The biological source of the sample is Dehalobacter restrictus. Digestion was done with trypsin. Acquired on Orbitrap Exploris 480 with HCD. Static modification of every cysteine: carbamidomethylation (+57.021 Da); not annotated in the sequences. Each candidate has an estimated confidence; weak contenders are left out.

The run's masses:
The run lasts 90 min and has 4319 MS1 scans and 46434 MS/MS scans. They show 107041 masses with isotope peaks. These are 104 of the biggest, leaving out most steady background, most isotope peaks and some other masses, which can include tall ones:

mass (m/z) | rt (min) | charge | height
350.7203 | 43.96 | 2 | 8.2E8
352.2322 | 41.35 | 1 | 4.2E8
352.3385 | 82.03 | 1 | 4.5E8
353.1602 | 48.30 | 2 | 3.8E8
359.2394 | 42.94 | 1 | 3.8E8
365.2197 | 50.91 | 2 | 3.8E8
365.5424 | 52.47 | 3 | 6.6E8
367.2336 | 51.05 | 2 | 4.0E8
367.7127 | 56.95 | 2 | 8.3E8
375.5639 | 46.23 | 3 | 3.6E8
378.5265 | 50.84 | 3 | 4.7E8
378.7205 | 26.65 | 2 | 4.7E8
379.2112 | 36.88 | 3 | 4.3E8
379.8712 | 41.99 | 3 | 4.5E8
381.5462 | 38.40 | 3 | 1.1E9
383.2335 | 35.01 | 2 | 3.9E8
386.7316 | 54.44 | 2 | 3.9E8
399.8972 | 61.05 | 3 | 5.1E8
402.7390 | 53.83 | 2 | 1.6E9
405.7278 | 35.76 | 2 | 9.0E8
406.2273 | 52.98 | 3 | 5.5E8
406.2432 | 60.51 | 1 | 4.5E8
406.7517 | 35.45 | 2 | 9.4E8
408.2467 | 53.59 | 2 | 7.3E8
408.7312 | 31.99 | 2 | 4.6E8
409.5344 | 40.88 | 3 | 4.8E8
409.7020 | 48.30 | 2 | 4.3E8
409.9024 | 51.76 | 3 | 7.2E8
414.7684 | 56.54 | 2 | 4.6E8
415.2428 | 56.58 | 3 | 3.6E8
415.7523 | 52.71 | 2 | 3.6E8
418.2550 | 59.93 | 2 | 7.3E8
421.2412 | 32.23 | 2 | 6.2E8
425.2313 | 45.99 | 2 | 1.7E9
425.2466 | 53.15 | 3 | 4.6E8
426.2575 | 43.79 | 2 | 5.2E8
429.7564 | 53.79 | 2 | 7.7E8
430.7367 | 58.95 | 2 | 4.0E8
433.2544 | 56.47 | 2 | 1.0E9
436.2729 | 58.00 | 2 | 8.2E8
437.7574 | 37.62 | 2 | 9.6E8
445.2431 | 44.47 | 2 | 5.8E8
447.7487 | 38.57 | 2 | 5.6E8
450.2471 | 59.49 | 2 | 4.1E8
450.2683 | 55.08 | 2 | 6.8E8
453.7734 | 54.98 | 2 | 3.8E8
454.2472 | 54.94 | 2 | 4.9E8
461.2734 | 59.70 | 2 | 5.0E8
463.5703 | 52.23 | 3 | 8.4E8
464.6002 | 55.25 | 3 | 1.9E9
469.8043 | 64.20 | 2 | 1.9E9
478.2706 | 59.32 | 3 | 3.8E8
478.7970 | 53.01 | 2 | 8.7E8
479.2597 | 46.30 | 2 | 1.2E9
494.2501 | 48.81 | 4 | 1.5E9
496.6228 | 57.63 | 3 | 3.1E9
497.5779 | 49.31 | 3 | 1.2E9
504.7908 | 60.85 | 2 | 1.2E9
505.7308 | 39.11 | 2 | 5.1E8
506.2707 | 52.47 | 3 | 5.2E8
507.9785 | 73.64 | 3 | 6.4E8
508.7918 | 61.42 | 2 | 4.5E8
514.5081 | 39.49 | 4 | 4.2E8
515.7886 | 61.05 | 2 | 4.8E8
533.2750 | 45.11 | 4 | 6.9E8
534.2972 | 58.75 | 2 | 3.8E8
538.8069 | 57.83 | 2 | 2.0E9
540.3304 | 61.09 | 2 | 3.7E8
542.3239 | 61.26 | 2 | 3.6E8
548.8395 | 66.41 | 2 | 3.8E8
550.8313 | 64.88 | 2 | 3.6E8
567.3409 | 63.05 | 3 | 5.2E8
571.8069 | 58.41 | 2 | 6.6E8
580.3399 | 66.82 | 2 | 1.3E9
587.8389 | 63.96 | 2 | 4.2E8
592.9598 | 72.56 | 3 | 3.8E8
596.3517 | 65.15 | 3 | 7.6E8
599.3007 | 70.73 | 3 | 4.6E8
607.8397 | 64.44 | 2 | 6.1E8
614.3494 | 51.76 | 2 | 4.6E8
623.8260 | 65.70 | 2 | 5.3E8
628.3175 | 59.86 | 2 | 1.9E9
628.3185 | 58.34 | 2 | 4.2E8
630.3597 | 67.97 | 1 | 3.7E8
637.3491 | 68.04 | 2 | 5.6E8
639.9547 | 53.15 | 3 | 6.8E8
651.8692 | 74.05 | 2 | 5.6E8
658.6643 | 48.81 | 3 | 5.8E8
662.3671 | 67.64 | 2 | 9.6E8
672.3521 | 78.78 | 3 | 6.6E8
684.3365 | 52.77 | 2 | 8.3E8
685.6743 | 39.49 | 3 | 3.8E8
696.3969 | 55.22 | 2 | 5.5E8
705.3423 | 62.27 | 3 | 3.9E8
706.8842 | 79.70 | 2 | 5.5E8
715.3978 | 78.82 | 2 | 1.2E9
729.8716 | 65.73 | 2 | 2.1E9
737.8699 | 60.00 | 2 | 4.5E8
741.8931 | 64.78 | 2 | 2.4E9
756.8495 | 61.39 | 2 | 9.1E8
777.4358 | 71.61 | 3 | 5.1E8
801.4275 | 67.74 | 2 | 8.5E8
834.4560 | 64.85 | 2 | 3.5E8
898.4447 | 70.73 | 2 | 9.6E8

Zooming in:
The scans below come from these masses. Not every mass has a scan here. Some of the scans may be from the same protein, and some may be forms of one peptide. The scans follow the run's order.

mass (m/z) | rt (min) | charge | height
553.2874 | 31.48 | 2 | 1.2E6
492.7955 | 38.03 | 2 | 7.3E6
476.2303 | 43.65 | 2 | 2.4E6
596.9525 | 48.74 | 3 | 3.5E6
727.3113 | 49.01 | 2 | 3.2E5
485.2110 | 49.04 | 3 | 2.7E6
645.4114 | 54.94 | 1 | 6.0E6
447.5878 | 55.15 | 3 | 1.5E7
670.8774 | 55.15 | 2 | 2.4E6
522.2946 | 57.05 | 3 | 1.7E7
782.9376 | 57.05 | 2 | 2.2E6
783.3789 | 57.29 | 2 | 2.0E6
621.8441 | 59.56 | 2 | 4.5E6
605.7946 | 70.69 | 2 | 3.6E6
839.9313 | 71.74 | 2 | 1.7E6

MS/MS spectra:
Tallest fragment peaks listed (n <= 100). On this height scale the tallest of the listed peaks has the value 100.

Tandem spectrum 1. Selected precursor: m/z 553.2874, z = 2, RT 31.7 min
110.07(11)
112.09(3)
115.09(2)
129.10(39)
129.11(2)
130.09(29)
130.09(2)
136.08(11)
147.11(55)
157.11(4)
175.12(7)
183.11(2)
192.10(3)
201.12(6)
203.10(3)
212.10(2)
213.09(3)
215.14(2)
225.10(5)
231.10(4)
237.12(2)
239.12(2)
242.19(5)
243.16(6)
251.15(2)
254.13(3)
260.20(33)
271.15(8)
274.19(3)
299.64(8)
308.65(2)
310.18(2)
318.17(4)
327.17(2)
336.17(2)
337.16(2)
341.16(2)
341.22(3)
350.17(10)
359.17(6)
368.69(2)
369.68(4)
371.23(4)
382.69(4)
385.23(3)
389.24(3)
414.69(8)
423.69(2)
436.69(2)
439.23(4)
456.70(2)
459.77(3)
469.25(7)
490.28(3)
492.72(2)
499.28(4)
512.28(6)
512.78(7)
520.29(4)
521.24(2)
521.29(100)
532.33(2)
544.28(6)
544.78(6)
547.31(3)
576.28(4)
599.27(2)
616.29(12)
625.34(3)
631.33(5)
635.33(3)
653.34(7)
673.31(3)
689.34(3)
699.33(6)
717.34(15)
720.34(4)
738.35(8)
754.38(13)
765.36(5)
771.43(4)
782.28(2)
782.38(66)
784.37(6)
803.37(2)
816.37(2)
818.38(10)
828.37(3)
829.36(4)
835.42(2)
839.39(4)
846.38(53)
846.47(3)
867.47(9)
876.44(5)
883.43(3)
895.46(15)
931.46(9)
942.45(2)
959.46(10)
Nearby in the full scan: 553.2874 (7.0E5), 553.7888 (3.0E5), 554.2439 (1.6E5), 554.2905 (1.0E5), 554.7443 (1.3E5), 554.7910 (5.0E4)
Interpretation: RNPTM(ox)TEIK [0.99]
From: Phosphoribosylformylglycinamidine synthase (GQ588_13925, A0A857DLQ6)
Peak assignments: imm. R-NH3 at 112.09, y1-H2O at 129.10, y1-NH3 at 130.09, y1 at 147.11, internal TE-CO at 203.10, internal NP at 212.10, internal TE-H2O at 213.09, internal TE at 231.10, y2-H2O at 242.19, a2 at 243.16, b2-NH3 at 254.13, y2 at 260.20, b2 at 271.15, b5-H2O²⁺ at 299.64, b5²⁺ at 308.65, b6-H2O²⁺ at 350.17, b6²⁺ at 359.17, y3-H2O at 371.23, y3 at 389.24, b7-H2O²⁺ at 414.69, b7²⁺ at 423.69, b4 at 469.25, prec-CH4SO²⁺ at 521.29, prec-H2O²⁺ at 544.28, prec-NH3²⁺ at 544.78, b5 at 616.29, b6-CH4SO at 653.34, a6 at 689.34, b6-H2O at 699.33, b6 at 717.34, y7-CH4SO at 771.43, b7-CH4SO at 782.38, a7 at 818.38, b7-H2O at 828.37, b7-NH3 at 829.36, y7 at 835.42, b7 at 846.38, b8-CH4SO at 895.46, y8-H2O at 931.46, b8 at 959.46

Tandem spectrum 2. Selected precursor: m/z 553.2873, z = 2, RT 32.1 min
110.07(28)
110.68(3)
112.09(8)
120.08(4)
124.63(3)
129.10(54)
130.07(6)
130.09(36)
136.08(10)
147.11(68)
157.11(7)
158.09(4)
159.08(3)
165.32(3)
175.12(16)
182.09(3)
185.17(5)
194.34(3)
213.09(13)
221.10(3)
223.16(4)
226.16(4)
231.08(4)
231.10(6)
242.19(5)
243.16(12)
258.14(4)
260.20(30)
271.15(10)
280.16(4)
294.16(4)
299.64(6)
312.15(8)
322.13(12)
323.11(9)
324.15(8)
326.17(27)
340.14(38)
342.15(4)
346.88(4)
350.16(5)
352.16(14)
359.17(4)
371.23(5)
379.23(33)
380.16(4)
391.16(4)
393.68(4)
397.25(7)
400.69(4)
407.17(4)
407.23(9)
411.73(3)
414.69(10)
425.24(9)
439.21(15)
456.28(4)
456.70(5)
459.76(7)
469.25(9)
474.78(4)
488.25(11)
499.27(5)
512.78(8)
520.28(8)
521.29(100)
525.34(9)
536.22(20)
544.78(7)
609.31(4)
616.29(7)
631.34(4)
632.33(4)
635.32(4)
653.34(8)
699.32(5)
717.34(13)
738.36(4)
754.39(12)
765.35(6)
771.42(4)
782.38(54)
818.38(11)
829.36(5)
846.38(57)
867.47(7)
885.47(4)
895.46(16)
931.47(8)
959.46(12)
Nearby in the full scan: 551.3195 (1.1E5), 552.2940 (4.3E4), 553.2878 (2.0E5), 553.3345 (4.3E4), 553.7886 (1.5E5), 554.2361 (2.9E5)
Same precursor as scan 1 and at about the same time. Recurring here: scan 1's b4, b5, b6, b6²⁺, b7, b8, y1 and y2.
Interpretation: RNPTM(ox)TEIK [0.99]
From: Phosphoribosylformylglycinamidine synthase (GQ588_13925, A0A857DLQ6)
Peak assignments: imm. R-NH3 at 112.09, y1-H2O at 129.10, y1-NH3 at 130.09, y1 at 147.11, y2-H2O at 242.19, a2 at 243.16, y2 at 260.20, b2 at 271.15, b5-H2O²⁺ at 299.64, b6-H2O²⁺ at 350.16, b6²⁺ at 359.17, y3-H2O at 371.23, b7-H2O²⁺ at 414.69, b4 at 469.25, prec-CH4SO²⁺ at 521.29, prec-NH3²⁺ at 544.78, b5 at 616.29, b6-CH4SO at 653.34, b6-H2O at 699.32, b6 at 717.34, y7-CH4SO at 771.42, b7-CH4SO at 782.38, a7 at 818.38, b7 at 846.38, y8-CH4SO at 885.47, b8-CH4SO at 895.46, a8 at 931.47, b8 at 959.46

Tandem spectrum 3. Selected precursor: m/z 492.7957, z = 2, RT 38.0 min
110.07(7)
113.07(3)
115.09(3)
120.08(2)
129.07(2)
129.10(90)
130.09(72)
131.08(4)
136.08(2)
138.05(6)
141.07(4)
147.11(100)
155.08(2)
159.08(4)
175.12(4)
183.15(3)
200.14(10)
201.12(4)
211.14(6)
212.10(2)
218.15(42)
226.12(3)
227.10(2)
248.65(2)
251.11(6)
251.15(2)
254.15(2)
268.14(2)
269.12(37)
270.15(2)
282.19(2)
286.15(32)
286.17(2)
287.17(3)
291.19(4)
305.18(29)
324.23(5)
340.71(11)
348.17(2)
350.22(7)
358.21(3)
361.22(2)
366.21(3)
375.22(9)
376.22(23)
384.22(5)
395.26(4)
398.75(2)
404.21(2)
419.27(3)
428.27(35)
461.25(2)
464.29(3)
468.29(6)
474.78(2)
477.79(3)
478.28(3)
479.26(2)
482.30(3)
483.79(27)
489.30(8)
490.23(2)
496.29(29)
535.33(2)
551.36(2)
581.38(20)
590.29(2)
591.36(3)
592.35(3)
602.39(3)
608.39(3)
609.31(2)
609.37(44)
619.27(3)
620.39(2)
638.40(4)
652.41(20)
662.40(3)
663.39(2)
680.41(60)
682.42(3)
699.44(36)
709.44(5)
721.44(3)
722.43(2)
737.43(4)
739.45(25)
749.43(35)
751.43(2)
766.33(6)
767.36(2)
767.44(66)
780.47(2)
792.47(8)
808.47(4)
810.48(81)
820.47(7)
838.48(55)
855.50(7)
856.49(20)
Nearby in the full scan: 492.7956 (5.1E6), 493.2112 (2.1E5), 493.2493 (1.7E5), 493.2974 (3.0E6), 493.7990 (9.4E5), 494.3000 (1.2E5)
Interpretation: ERPLIASAK [0.99]
From: Phosphoribosylformylglycinamidine synthase (GQ588_13925, A0A857DLQ6)
Peak assignments: y1-H2O at 129.10, y1-NH3 at 130.09, internal AS-CO at 131.08, internal AS-H2O at 141.07, y1 at 147.11, internal AS at 159.08, internal PL-CO at 183.15, y2-H2O at 200.14, y2-NH3 at 201.12, internal PL at 211.14, y2 at 218.15, b4²⁺ at 248.65, b2-H2O at 268.14, b2-NH3 at 269.12, b2 at 286.15, y3-H2O at 287.17, y3 at 305.18, internal PLI at 324.23, b6²⁺ at 340.71, y7²⁺ at 350.22, y4-H2O at 358.21, b7-H2O²⁺ at 375.22, y4 at 376.22, b7²⁺ at 384.22, internal PLIA at 395.26, y8-H2O²⁺ at 419.27, y8²⁺ at 428.27, a4 at 468.29, b4-H2O at 478.28, b4-NH3 at 479.26, internal PLIAS at 482.30, prec-H2O²⁺ at 483.79, y5 at 489.30, b4 at 496.29, a5 at 581.38, b5-H2O at 591.36, b5-NH3 at 592.35, y6 at 602.39, b5 at 609.37, a6 at 652.41, b6-H2O at 662.40, b6-NH3 at 663.39, b6 at 680.41, y7 at 699.44, a7 at 739.45, b7-H2O at 749.43, b7 at 767.44, a8 at 810.48, b8-H2O at 820.47, b8 at 838.48

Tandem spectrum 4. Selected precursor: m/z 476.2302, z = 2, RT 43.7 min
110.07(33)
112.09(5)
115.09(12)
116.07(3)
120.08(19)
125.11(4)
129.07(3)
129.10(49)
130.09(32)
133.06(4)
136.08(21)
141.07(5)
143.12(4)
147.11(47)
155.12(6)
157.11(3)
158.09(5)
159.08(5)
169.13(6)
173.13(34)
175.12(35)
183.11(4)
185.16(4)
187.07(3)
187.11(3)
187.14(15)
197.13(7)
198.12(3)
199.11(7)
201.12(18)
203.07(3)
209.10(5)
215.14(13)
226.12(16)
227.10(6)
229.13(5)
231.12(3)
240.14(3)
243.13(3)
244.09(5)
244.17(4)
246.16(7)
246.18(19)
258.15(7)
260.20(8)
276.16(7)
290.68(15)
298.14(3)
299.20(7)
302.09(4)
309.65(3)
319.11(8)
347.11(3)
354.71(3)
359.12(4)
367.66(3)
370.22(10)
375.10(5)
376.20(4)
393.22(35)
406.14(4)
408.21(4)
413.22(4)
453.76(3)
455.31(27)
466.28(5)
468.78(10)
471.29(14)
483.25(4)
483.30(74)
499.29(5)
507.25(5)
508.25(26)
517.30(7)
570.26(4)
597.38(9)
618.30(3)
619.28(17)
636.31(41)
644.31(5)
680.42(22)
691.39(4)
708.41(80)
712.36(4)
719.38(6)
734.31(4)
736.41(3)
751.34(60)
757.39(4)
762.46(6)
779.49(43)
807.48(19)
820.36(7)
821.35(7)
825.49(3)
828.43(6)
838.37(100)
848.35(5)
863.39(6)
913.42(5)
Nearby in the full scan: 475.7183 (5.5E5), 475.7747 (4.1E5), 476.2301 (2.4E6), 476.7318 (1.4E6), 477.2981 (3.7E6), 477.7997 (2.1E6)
Interpretation: LSDQDFAR [0.99]
From: Phosphoribosylformylglycinamidine synthase (GQ588_13925, A0A857DLQ6)
Peak assignments: imm. R-NH3 at 112.09, imm. F at 120.08, y1-H2O at 157.11, y1-NH3 at 158.09, a2 at 173.13, y1 at 175.12, b2-H2O at 183.11, b2 at 201.12, y2-NH3 at 229.13, y2 at 246.16, b3-H2O at 298.14, y5-H2O²⁺ at 309.65, internal DQD at 359.12, y6-NH3²⁺ at 367.66, y3-NH3 at 376.20, y3 at 393.22, y4 at 508.25, y5-H2O at 618.30, y5-NH3 at 619.28, y5 at 636.31, y6-NH3 at 734.31, y6 at 751.34, y7-H2O at 820.36, y7-NH3 at 821.35, y7 at 838.37

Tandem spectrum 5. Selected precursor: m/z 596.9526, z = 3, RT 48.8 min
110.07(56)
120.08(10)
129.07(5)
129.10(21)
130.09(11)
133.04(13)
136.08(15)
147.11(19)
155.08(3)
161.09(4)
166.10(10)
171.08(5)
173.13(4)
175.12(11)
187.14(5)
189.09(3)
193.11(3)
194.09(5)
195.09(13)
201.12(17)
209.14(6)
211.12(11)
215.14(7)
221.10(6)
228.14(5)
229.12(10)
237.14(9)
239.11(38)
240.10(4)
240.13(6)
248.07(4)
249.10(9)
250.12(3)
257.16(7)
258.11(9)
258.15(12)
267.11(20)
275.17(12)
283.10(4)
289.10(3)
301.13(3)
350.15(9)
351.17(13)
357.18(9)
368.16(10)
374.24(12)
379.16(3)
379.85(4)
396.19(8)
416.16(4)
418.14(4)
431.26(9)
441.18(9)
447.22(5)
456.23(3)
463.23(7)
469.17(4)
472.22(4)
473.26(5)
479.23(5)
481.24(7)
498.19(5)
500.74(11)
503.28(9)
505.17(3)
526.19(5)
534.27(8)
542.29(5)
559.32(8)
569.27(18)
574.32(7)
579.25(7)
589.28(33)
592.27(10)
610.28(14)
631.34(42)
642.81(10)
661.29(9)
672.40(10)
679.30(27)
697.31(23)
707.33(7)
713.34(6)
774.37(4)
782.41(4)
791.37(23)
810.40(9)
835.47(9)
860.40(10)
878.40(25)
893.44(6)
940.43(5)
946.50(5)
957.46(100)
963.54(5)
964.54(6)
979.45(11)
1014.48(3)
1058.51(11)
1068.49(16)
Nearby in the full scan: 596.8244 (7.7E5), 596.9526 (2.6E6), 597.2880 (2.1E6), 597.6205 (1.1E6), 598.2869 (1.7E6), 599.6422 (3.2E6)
Interpretation: EHTLESLTSCGAEVQK [0.99]
From: Phosphoribosylformylglycinamidine synthase (GQ588_13925, A0A857DLQ6)
Peak assignments: imm. H at 110.07, internal GA at 129.07, y1-H2O at 129.10, y1-NH3 at 130.09, imm. C(cam) at 133.04, y1 at 147.11, internal TS-CO at 161.09, internal TS-H2O at 171.08, internal SL-CO at 173.13, internal TL-CO at 187.14, internal TS at 189.09, internal SL at 201.12, internal TL at 215.14, internal VQ at 228.14, internal EV at 229.12, a2 at 239.11, internal GAE-H2O at 240.10, internal SC at 248.07, b2-H2O at 249.10, y2-H2O at 257.16, internal GAE at 258.11, y2-NH3 at 258.15, b2 at 267.11, y2 at 275.17, internal CGA at 289.10, b3-H2O at 350.15, internal EVQ at 357.18, b3 at 368.16, y3 at 374.24, y7²⁺ at 396.19, internal CGAE at 418.14, b8-H2O²⁺ at 447.22, b8²⁺ at 456.23, b4-H2O at 463.23, b4 at 481.24, y4 at 503.28, y5 at 574.32, b5-H2O at 592.27, b5 at 610.28, y6 at 631.34, b6-H2O at 679.30, b6 at 697.31, a7 at 782.41, y7 at 791.37, b7 at 810.40, y8 at 878.40, b8-H2O at 893.44, y9 at 979.45

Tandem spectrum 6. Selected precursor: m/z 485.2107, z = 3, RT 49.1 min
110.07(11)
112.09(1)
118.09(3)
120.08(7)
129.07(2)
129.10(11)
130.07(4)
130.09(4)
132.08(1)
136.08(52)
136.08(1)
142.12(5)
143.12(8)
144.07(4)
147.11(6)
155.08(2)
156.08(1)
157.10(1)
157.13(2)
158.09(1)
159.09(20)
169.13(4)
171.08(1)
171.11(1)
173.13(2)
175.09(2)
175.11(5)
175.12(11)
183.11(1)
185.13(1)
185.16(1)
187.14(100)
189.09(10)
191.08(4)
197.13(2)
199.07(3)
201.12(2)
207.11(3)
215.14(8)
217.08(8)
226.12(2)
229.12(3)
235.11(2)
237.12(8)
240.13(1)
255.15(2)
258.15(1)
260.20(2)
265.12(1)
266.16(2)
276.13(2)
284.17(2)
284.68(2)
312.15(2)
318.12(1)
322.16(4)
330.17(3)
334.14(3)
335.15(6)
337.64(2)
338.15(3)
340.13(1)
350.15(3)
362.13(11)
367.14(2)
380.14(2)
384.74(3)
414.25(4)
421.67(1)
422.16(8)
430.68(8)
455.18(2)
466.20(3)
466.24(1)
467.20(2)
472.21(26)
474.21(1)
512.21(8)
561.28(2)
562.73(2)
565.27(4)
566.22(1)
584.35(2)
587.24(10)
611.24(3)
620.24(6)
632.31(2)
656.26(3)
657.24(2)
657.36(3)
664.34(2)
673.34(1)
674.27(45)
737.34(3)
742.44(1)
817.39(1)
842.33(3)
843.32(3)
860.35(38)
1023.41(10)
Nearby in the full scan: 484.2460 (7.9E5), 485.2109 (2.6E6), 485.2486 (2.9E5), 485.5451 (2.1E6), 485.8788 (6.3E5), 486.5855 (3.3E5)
Interpretation: TIDTYWSDHCR [0.99]
From: Phosphoribosylformylglycinamidine synthase (GQ588_13925, A0A857DLQ6)
Peak assignments: imm. H at 110.07, imm. R-NH3 at 112.09, imm. Y at 136.08, y1-NH3 at 158.09, imm. W at 159.09, y1 at 175.12, a2 at 187.14, internal DT-CO at 189.09, b2-H2O at 197.13, internal DT-H2O at 199.07, internal ID-CO at 201.12, b2 at 215.14, internal DT at 217.08, internal ID at 229.12, internal TY-CO at 237.12, internal TY at 265.12, b3-H2O at 312.15, y2-NH3 at 318.12, internal YW-CO at 322.16, b3 at 330.17, y2 at 335.15, y5²⁺ at 337.64, internal SDH at 340.13, internal YW at 350.15, internal DTY-H2O at 362.13, internal DTY at 380.14, y6-H2O²⁺ at 421.67, y6-NH3²⁺ at 422.16, y6²⁺ at 430.68, y3-NH3 at 455.18, y3 at 472.21, y7²⁺ at 512.21, y8²⁺ at 562.73, internal DTYW at 566.22, y4 at 587.24, y9-H2O²⁺ at 611.24, y9²⁺ at 620.24, y5-H2O at 656.26, y5-NH3 at 657.24, y5 at 674.27, y6-H2O at 842.33, y6-NH3 at 843.32, y6 at 860.35, y7 at 1023.41

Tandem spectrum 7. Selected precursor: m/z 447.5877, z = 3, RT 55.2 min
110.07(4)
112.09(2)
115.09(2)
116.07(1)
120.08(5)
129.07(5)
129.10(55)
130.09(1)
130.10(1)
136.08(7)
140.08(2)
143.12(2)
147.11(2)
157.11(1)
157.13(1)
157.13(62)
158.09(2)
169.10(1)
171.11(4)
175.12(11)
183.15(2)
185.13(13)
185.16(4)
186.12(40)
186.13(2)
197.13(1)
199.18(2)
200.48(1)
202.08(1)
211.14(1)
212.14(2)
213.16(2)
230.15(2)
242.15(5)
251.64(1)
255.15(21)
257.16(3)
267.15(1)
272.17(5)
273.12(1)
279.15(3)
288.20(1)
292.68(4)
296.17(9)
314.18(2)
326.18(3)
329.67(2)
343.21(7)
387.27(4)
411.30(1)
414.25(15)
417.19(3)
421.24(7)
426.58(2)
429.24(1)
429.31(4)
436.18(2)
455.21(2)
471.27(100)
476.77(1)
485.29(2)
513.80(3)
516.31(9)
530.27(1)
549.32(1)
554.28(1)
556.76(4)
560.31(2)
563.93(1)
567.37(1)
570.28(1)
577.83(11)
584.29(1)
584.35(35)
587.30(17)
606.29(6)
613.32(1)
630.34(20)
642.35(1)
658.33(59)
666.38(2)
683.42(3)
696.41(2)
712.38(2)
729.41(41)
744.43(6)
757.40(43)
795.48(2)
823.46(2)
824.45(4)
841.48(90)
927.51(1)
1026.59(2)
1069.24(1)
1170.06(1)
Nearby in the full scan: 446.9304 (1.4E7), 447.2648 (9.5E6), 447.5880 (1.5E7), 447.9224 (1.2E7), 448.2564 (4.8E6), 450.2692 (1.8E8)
Interpretation: RMEIGAVIGAAPR [0.99]
From: Phosphoribosylformylglycinamidine synthase (GQ588_13925, A0A857DLQ6)
Peak assignments: imm. R-NH3 at 112.09, internal GA at 129.07, internal IG-CO at 143.12, y1-H2O at 157.11, y1-NH3 at 158.09, internal AP at 169.10, internal IG at 171.11, y1 at 175.12, internal VI-CO at 185.16, internal VI at 213.16, y2-NH3 at 255.15, y2 at 272.17, y6²⁺ at 292.68, y3-NH3 at 326.18, b6²⁺ at 329.67, y3 at 343.21, y4 at 414.25, b3 at 417.19, y5 at 471.27, b4 at 530.27, b5-NH3 at 570.28, y6 at 584.35, b5 at 587.30, a6 at 630.34, b6 at 658.33, y7 at 683.42, a7 at 729.41, b7 at 757.40, b9 at 927.51
Further peaks fit a co-eluting peptide: ALGAGKPLDEVLR (3+, m/z 446.93): b2 at 185.13, b3 at 242.15, y2 at 288.20, y3 at 387.27, y4 at 516.31, y6 at 744.43, b9 at 823.46, y7 at 841.48, y9 at 1026.59

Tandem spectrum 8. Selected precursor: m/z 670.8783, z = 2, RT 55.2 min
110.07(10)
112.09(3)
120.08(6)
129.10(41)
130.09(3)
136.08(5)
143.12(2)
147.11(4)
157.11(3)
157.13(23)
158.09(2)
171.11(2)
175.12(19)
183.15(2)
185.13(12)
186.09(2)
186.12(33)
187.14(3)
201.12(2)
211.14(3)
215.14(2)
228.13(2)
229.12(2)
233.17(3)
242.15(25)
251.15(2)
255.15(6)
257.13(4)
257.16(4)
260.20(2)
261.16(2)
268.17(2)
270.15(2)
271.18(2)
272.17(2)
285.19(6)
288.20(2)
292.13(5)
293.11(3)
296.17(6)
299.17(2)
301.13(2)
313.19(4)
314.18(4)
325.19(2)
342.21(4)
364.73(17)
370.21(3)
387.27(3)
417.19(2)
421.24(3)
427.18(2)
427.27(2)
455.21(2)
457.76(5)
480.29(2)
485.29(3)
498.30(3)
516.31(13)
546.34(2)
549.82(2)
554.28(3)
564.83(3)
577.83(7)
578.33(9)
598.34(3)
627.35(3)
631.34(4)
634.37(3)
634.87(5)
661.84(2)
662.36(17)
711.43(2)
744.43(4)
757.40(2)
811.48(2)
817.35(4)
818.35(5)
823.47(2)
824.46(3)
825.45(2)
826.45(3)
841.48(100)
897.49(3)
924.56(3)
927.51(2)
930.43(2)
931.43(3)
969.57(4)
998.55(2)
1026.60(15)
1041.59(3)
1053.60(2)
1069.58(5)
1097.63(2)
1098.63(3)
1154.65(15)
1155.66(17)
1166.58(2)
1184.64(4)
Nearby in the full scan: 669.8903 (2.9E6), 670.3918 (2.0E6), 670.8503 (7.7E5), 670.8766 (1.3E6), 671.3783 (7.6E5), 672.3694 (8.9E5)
Same neutral mass as scan 7, in a different charge state and at about the same time. The peaks in common include that scan's b3, b7, b9, y1 and y2.
Interpretation: RMEIGAVIGAAPR [0.90]
From: Phosphoribosylformylglycinamidine synthase (GQ588_13925, A0A857DLQ6)
Peak assignments: imm. R-NH3 at 112.09, y1-H2O at 157.11, y1-NH3 at 158.09, y1 at 175.12, y2-NH3 at 255.15, y2 at 272.17, y7²⁺ at 342.21, b3 at 417.19, prec-NH3²⁺ at 662.36, b7 at 757.40, y9 at 811.48, y10 at 924.56, b9 at 927.51, b10 at 998.55, a11 at 1041.59, y11 at 1053.60, b11 at 1069.58, y12 at 1184.64
Further peaks fit a co-eluting peptide: ALGAGKPLDEVLR (2+, m/z 669.89): b2 at 185.13, b3 at 242.15, y2 at 288.20, b4 at 313.19, b5 at 370.21, y3 at 387.27, b6 at 498.30, y4 at 516.31, y5 at 631.34, y6 at 744.43, b9 at 823.47, y7 at 841.48, y8 at 969.57, y9 at 1026.60, y10 at 1097.63, y11 at 1154.65

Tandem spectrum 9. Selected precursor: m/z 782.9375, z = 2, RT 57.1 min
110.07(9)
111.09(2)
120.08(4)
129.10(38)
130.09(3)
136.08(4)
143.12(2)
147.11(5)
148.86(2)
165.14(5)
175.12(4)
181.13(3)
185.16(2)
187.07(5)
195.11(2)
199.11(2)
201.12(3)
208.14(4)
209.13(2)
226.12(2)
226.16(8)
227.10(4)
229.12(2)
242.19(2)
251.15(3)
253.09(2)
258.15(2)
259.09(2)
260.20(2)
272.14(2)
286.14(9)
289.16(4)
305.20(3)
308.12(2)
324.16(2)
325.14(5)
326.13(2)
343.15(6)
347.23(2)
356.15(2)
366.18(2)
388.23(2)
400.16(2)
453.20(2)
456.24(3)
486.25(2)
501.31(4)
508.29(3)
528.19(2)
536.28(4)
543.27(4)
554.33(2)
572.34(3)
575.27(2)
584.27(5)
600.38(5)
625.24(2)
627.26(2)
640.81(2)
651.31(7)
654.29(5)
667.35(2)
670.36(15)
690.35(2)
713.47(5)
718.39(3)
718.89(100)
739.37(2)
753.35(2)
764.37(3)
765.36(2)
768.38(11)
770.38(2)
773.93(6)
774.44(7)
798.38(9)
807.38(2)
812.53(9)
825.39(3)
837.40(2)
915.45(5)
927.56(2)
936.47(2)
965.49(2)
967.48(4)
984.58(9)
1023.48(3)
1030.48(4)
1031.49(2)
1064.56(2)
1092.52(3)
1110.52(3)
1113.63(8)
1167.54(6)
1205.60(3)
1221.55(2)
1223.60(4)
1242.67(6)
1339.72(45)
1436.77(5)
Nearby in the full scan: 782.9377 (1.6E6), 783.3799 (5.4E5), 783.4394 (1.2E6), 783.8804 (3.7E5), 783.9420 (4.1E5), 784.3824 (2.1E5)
Interpretation: KPPEEGDVIVLVGGR [0.99]
From: Phosphoribosylformylglycinamidine synthase (GQ588_13925, A0A857DLQ6)
Peak assignments: y1 at 175.12, internal EG at 187.07, internal PP at 195.11, internal PE-CO at 199.11, b2-H2O at 208.14, b2-NH3 at 209.13, b2 at 226.16, internal PE at 227.10, internal EE at 259.09, y3-NH3 at 272.14, y3 at 289.16, b3-H2O at 305.20, internal PPE at 324.16, internal PEE at 356.15, y4 at 388.23, internal PPEE at 453.20, y5 at 501.31, internal PEEGD at 528.19, y6 at 600.38, internal PEEGDV at 627.26, y13²⁺ at 670.36, y7 at 713.47, y14²⁺ at 718.89, b7 at 753.35, prec-H2O²⁺ at 773.93, prec-H2O²⁺ iso1 at 774.44, y8 at 812.53, y9 at 927.56, b9 at 965.49, y10 at 984.58, b10 at 1064.56, y11 at 1113.63, y12 at 1242.67, y13 at 1339.72, y14 at 1436.77

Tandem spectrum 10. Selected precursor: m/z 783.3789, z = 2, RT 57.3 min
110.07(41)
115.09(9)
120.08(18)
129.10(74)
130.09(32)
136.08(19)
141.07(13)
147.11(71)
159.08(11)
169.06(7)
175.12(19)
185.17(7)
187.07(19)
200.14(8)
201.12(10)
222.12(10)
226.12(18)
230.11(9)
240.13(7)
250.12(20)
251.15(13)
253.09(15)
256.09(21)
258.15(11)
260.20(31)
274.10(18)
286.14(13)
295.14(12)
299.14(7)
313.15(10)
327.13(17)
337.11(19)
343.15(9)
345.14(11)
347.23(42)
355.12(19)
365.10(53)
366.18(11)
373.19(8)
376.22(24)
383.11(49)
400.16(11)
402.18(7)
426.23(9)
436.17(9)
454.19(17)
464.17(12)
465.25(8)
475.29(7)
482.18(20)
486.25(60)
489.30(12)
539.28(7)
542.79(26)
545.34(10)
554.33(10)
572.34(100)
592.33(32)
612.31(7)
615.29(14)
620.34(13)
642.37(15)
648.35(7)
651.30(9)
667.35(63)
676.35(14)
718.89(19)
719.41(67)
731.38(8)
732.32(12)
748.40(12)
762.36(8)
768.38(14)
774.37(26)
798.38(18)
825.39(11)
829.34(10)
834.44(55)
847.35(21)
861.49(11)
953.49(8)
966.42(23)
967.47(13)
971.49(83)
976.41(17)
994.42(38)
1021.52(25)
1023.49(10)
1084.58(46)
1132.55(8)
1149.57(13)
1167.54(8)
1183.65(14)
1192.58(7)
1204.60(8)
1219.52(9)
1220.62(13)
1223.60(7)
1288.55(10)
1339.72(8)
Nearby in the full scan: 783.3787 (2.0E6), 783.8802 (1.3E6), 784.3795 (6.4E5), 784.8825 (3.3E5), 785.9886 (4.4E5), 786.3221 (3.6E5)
Interpretation: ADSAAQCIQMLTQK picked at isotope +1 [0.99]
From: Phosphoribosylformylglycinamidine synthase (GQ588_13925, A0A857DLQ6)
Peak assignments: y1-H2O at 129.10, y1-NH3 at 130.09, y1 at 147.11, a2 at 159.08, b2-H2O at 169.06, b2 at 187.07, b3-H2O at 256.09, y2-NH3 at 258.15, b3 at 274.10, b4-H2O at 327.13, b4 at 345.14, y3 at 376.22, y4 at 489.30, y5 at 620.34, y6-NH3 at 731.38, y6 at 748.40, prec-NH3²⁺ at 774.37, y7 at 861.49, y8 at 1021.52, y9-NH3 at 1132.55, y9 at 1149.57, y10 at 1220.62

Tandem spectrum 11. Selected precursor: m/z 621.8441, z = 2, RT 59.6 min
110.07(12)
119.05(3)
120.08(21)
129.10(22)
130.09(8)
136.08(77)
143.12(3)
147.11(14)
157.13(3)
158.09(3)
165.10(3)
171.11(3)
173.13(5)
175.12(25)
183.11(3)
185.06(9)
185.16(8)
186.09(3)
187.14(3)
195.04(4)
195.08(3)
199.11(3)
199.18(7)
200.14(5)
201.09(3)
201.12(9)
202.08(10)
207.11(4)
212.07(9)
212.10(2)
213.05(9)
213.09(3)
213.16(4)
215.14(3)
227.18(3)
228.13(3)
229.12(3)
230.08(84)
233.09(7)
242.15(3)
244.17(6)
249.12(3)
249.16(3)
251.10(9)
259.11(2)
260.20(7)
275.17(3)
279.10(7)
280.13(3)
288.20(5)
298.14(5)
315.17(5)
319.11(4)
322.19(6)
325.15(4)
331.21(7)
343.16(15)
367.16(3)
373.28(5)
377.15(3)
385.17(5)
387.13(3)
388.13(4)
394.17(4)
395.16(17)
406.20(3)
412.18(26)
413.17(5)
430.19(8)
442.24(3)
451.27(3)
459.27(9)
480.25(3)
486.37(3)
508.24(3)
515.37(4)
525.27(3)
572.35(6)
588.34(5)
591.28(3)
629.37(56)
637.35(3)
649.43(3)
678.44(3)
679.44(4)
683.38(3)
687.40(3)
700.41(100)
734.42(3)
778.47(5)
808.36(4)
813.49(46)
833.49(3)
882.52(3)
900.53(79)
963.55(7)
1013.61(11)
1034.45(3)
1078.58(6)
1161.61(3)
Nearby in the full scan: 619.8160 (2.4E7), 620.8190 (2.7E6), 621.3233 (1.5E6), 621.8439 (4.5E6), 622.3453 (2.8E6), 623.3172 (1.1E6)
Interpretation: DNLSIAGLQGVR [0.99]
From: Phosphoribosylformylglycinamidine synthase (GQ588_13925, A0A857DLQ6)
Peak assignments: internal GL-CO at 143.12, y1-NH3 at 158.09, internal GL at 171.11, internal LS-CO at 173.13, y1 at 175.12, internal LS-H2O at 183.11, internal QG at 186.09, internal NL-CO at 200.14, internal LS at 201.12, a2 at 202.08, b2-H2O at 212.07, b2-NH3 at 213.05, internal NL at 228.13, b2 at 230.08, internal LQ at 242.15, a3 at 315.17, b3-H2O at 325.15, y3 at 331.21, b3 at 343.16, b4-H2O at 412.18, b4-NH3 at 413.17, b4 at 430.19, y4-NH3 at 442.24, y4 at 459.27, b5-H2O at 525.27, y5 at 572.35, y6 at 629.37, y7-NH3 at 683.38, y7 at 700.41, y8 at 813.49, y9-H2O at 882.52, y9 at 900.53, y10 at 1013.61
Further peaks fit a co-eluting peptide: YDGQEYLILK (2+, m/z 621.32): y1 at 147.11, y2 at 260.20, b2 at 279.10, y3 at 373.28, y4 at 486.37, y5 at 649.43, y6 at 778.47, y8 at 963.55, y9 at 1078.58

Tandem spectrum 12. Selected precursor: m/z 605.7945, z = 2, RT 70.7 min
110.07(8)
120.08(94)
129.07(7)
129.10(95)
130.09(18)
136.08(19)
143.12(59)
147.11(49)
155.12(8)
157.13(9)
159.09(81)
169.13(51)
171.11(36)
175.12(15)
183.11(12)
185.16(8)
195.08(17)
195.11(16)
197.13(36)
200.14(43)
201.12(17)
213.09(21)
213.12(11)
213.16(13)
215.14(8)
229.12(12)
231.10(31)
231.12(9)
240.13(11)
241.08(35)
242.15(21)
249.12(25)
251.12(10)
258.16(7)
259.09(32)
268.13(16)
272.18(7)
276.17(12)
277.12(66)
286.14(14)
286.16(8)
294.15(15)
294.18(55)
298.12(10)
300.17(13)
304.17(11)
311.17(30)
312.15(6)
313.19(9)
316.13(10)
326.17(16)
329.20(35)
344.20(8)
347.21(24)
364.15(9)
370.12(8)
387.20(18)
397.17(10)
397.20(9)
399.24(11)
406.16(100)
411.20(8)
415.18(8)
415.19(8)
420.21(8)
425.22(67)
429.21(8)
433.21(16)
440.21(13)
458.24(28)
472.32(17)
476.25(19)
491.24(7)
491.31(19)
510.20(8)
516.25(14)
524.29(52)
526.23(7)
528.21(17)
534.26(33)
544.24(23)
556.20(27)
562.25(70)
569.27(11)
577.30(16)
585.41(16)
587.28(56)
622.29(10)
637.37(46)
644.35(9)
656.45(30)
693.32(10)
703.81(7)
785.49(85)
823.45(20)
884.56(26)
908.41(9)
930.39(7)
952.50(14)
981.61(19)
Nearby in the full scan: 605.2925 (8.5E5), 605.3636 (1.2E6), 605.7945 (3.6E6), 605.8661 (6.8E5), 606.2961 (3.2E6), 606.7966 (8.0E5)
Interpretation: EEEWLVMFK [0.99]
From: Phosphoribosylformylglycinamidine synthase (GQ588_13925, A0A857DLQ6)
Peak assignments: imm. F at 120.08, y1-H2O at 129.10, y1-NH3 at 130.09, y1 at 147.11, imm. W at 159.09, a2 at 231.10, b2-H2O at 241.08, b2 at 259.09, y2-H2O at 276.17, y2 at 294.18, internal LVM at 344.20, b3-H2O at 370.12, internal WLV at 399.24, internal EWL-H2O at 411.20, y3 at 425.22, internal EWL at 429.21, y4 at 524.29, b4-H2O at 556.20, y5 at 637.37, y6 at 823.45, y7 at 952.50

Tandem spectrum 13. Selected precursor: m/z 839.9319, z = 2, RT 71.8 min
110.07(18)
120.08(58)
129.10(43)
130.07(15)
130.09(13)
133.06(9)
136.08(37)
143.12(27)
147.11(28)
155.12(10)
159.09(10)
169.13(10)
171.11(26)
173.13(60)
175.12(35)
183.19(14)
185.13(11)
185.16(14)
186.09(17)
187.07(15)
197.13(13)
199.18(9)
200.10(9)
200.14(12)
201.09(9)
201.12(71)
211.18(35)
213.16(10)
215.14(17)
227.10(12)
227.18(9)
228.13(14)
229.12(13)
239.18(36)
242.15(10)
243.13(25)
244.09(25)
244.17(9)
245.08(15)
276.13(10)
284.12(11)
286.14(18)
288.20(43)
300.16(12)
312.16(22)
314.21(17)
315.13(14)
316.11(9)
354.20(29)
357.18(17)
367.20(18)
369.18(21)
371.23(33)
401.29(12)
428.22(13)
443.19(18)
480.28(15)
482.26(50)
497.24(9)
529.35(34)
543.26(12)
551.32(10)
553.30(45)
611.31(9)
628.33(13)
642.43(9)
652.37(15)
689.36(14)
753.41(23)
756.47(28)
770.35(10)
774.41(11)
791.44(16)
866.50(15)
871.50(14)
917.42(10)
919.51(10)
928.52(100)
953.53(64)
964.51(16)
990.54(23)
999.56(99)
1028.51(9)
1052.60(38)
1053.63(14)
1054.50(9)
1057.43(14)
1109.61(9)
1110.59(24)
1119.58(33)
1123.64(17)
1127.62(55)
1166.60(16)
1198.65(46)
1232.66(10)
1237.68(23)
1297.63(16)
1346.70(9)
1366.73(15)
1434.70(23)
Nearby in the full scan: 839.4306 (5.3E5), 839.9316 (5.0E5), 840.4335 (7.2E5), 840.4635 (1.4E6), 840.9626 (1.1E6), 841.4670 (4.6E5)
Interpretation: QGFNIEAQGLFADLR [0.90]
From: Phosphoribosylformylglycinamidine synthase (GQ588_13925, A0A857DLQ6)
Peak assignments: imm. F at 120.08, y1 at 175.12, b2 at 186.09, y2 at 288.20, b5-NH3 at 543.26, y7-NH3 at 774.41, y7 at 791.44, y8 at 919.51, y9 at 990.54, y10 at 1119.58, y11 at 1232.66, y12 at 1346.70

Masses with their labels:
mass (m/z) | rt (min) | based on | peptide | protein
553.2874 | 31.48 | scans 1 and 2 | RNPTM(ox)TEIK | Phosphoribosylformylglycinamidine synthase (A0A857DLQ6)
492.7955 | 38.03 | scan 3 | ERPLIASAK | Phosphoribosylformylglycinamidine synthase (A0A857DLQ6)
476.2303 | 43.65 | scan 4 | LSDQDFAR | Phosphoribosylformylglycinamidine synthase (A0A857DLQ6)
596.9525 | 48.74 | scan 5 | EHTLESLTSCGAEVQK | Phosphoribosylformylglycinamidine synthase (A0A857DLQ6)
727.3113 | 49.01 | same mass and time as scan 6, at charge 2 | TIDTYWSDHCR | Phosphoribosylformylglycinamidine synthase (A0A857DLQ6)
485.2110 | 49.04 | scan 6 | TIDTYWSDHCR | Phosphoribosylformylglycinamidine synthase (A0A857DLQ6)
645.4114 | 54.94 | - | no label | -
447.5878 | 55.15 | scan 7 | RMEIGAVIGAAPR | Phosphoribosylformylglycinamidine synthase (A0A857DLQ6)
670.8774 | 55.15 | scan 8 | RMEIGAVIGAAPR | Phosphoribosylformylglycinamidine synthase (A0A857DLQ6)
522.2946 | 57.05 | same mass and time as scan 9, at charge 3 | KPPEEGDVIVLVGGR | Phosphoribosylformylglycinamidine synthase (A0A857DLQ6)
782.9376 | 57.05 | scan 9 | KPPEEGDVIVLVGGR | Phosphoribosylformylglycinamidine synthase (A0A857DLQ6)
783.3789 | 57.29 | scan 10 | ADSAAQCIQMLTQK picked at isotope +1 | Phosphoribosylformylglycinamidine synthase (A0A857DLQ6)
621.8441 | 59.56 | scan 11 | DNLSIAGLQGVR | Phosphoribosylformylglycinamidine synthase (A0A857DLQ6)
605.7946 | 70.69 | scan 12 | EEEWLVMFK | Phosphoribosylformylglycinamidine synthase (A0A857DLQ6)
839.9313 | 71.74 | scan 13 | QGFNIEAQGLFADLR | Phosphoribosylformylglycinamidine synthase (A0A857DLQ6)

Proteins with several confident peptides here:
- Scans 1, 2, 3, 4, 5, 6, 7, 8, 9, 10, 11, 12 and 13: 11 peptides of Phosphoribosylformylglycinamidine synthase (GQ588_13925, A0A857DLQ6). These scans cover residues 14-40, 98-120, 128-135, 210-229, 318-326, 423-435, 441-455 and 470-485 of its 1262 residues.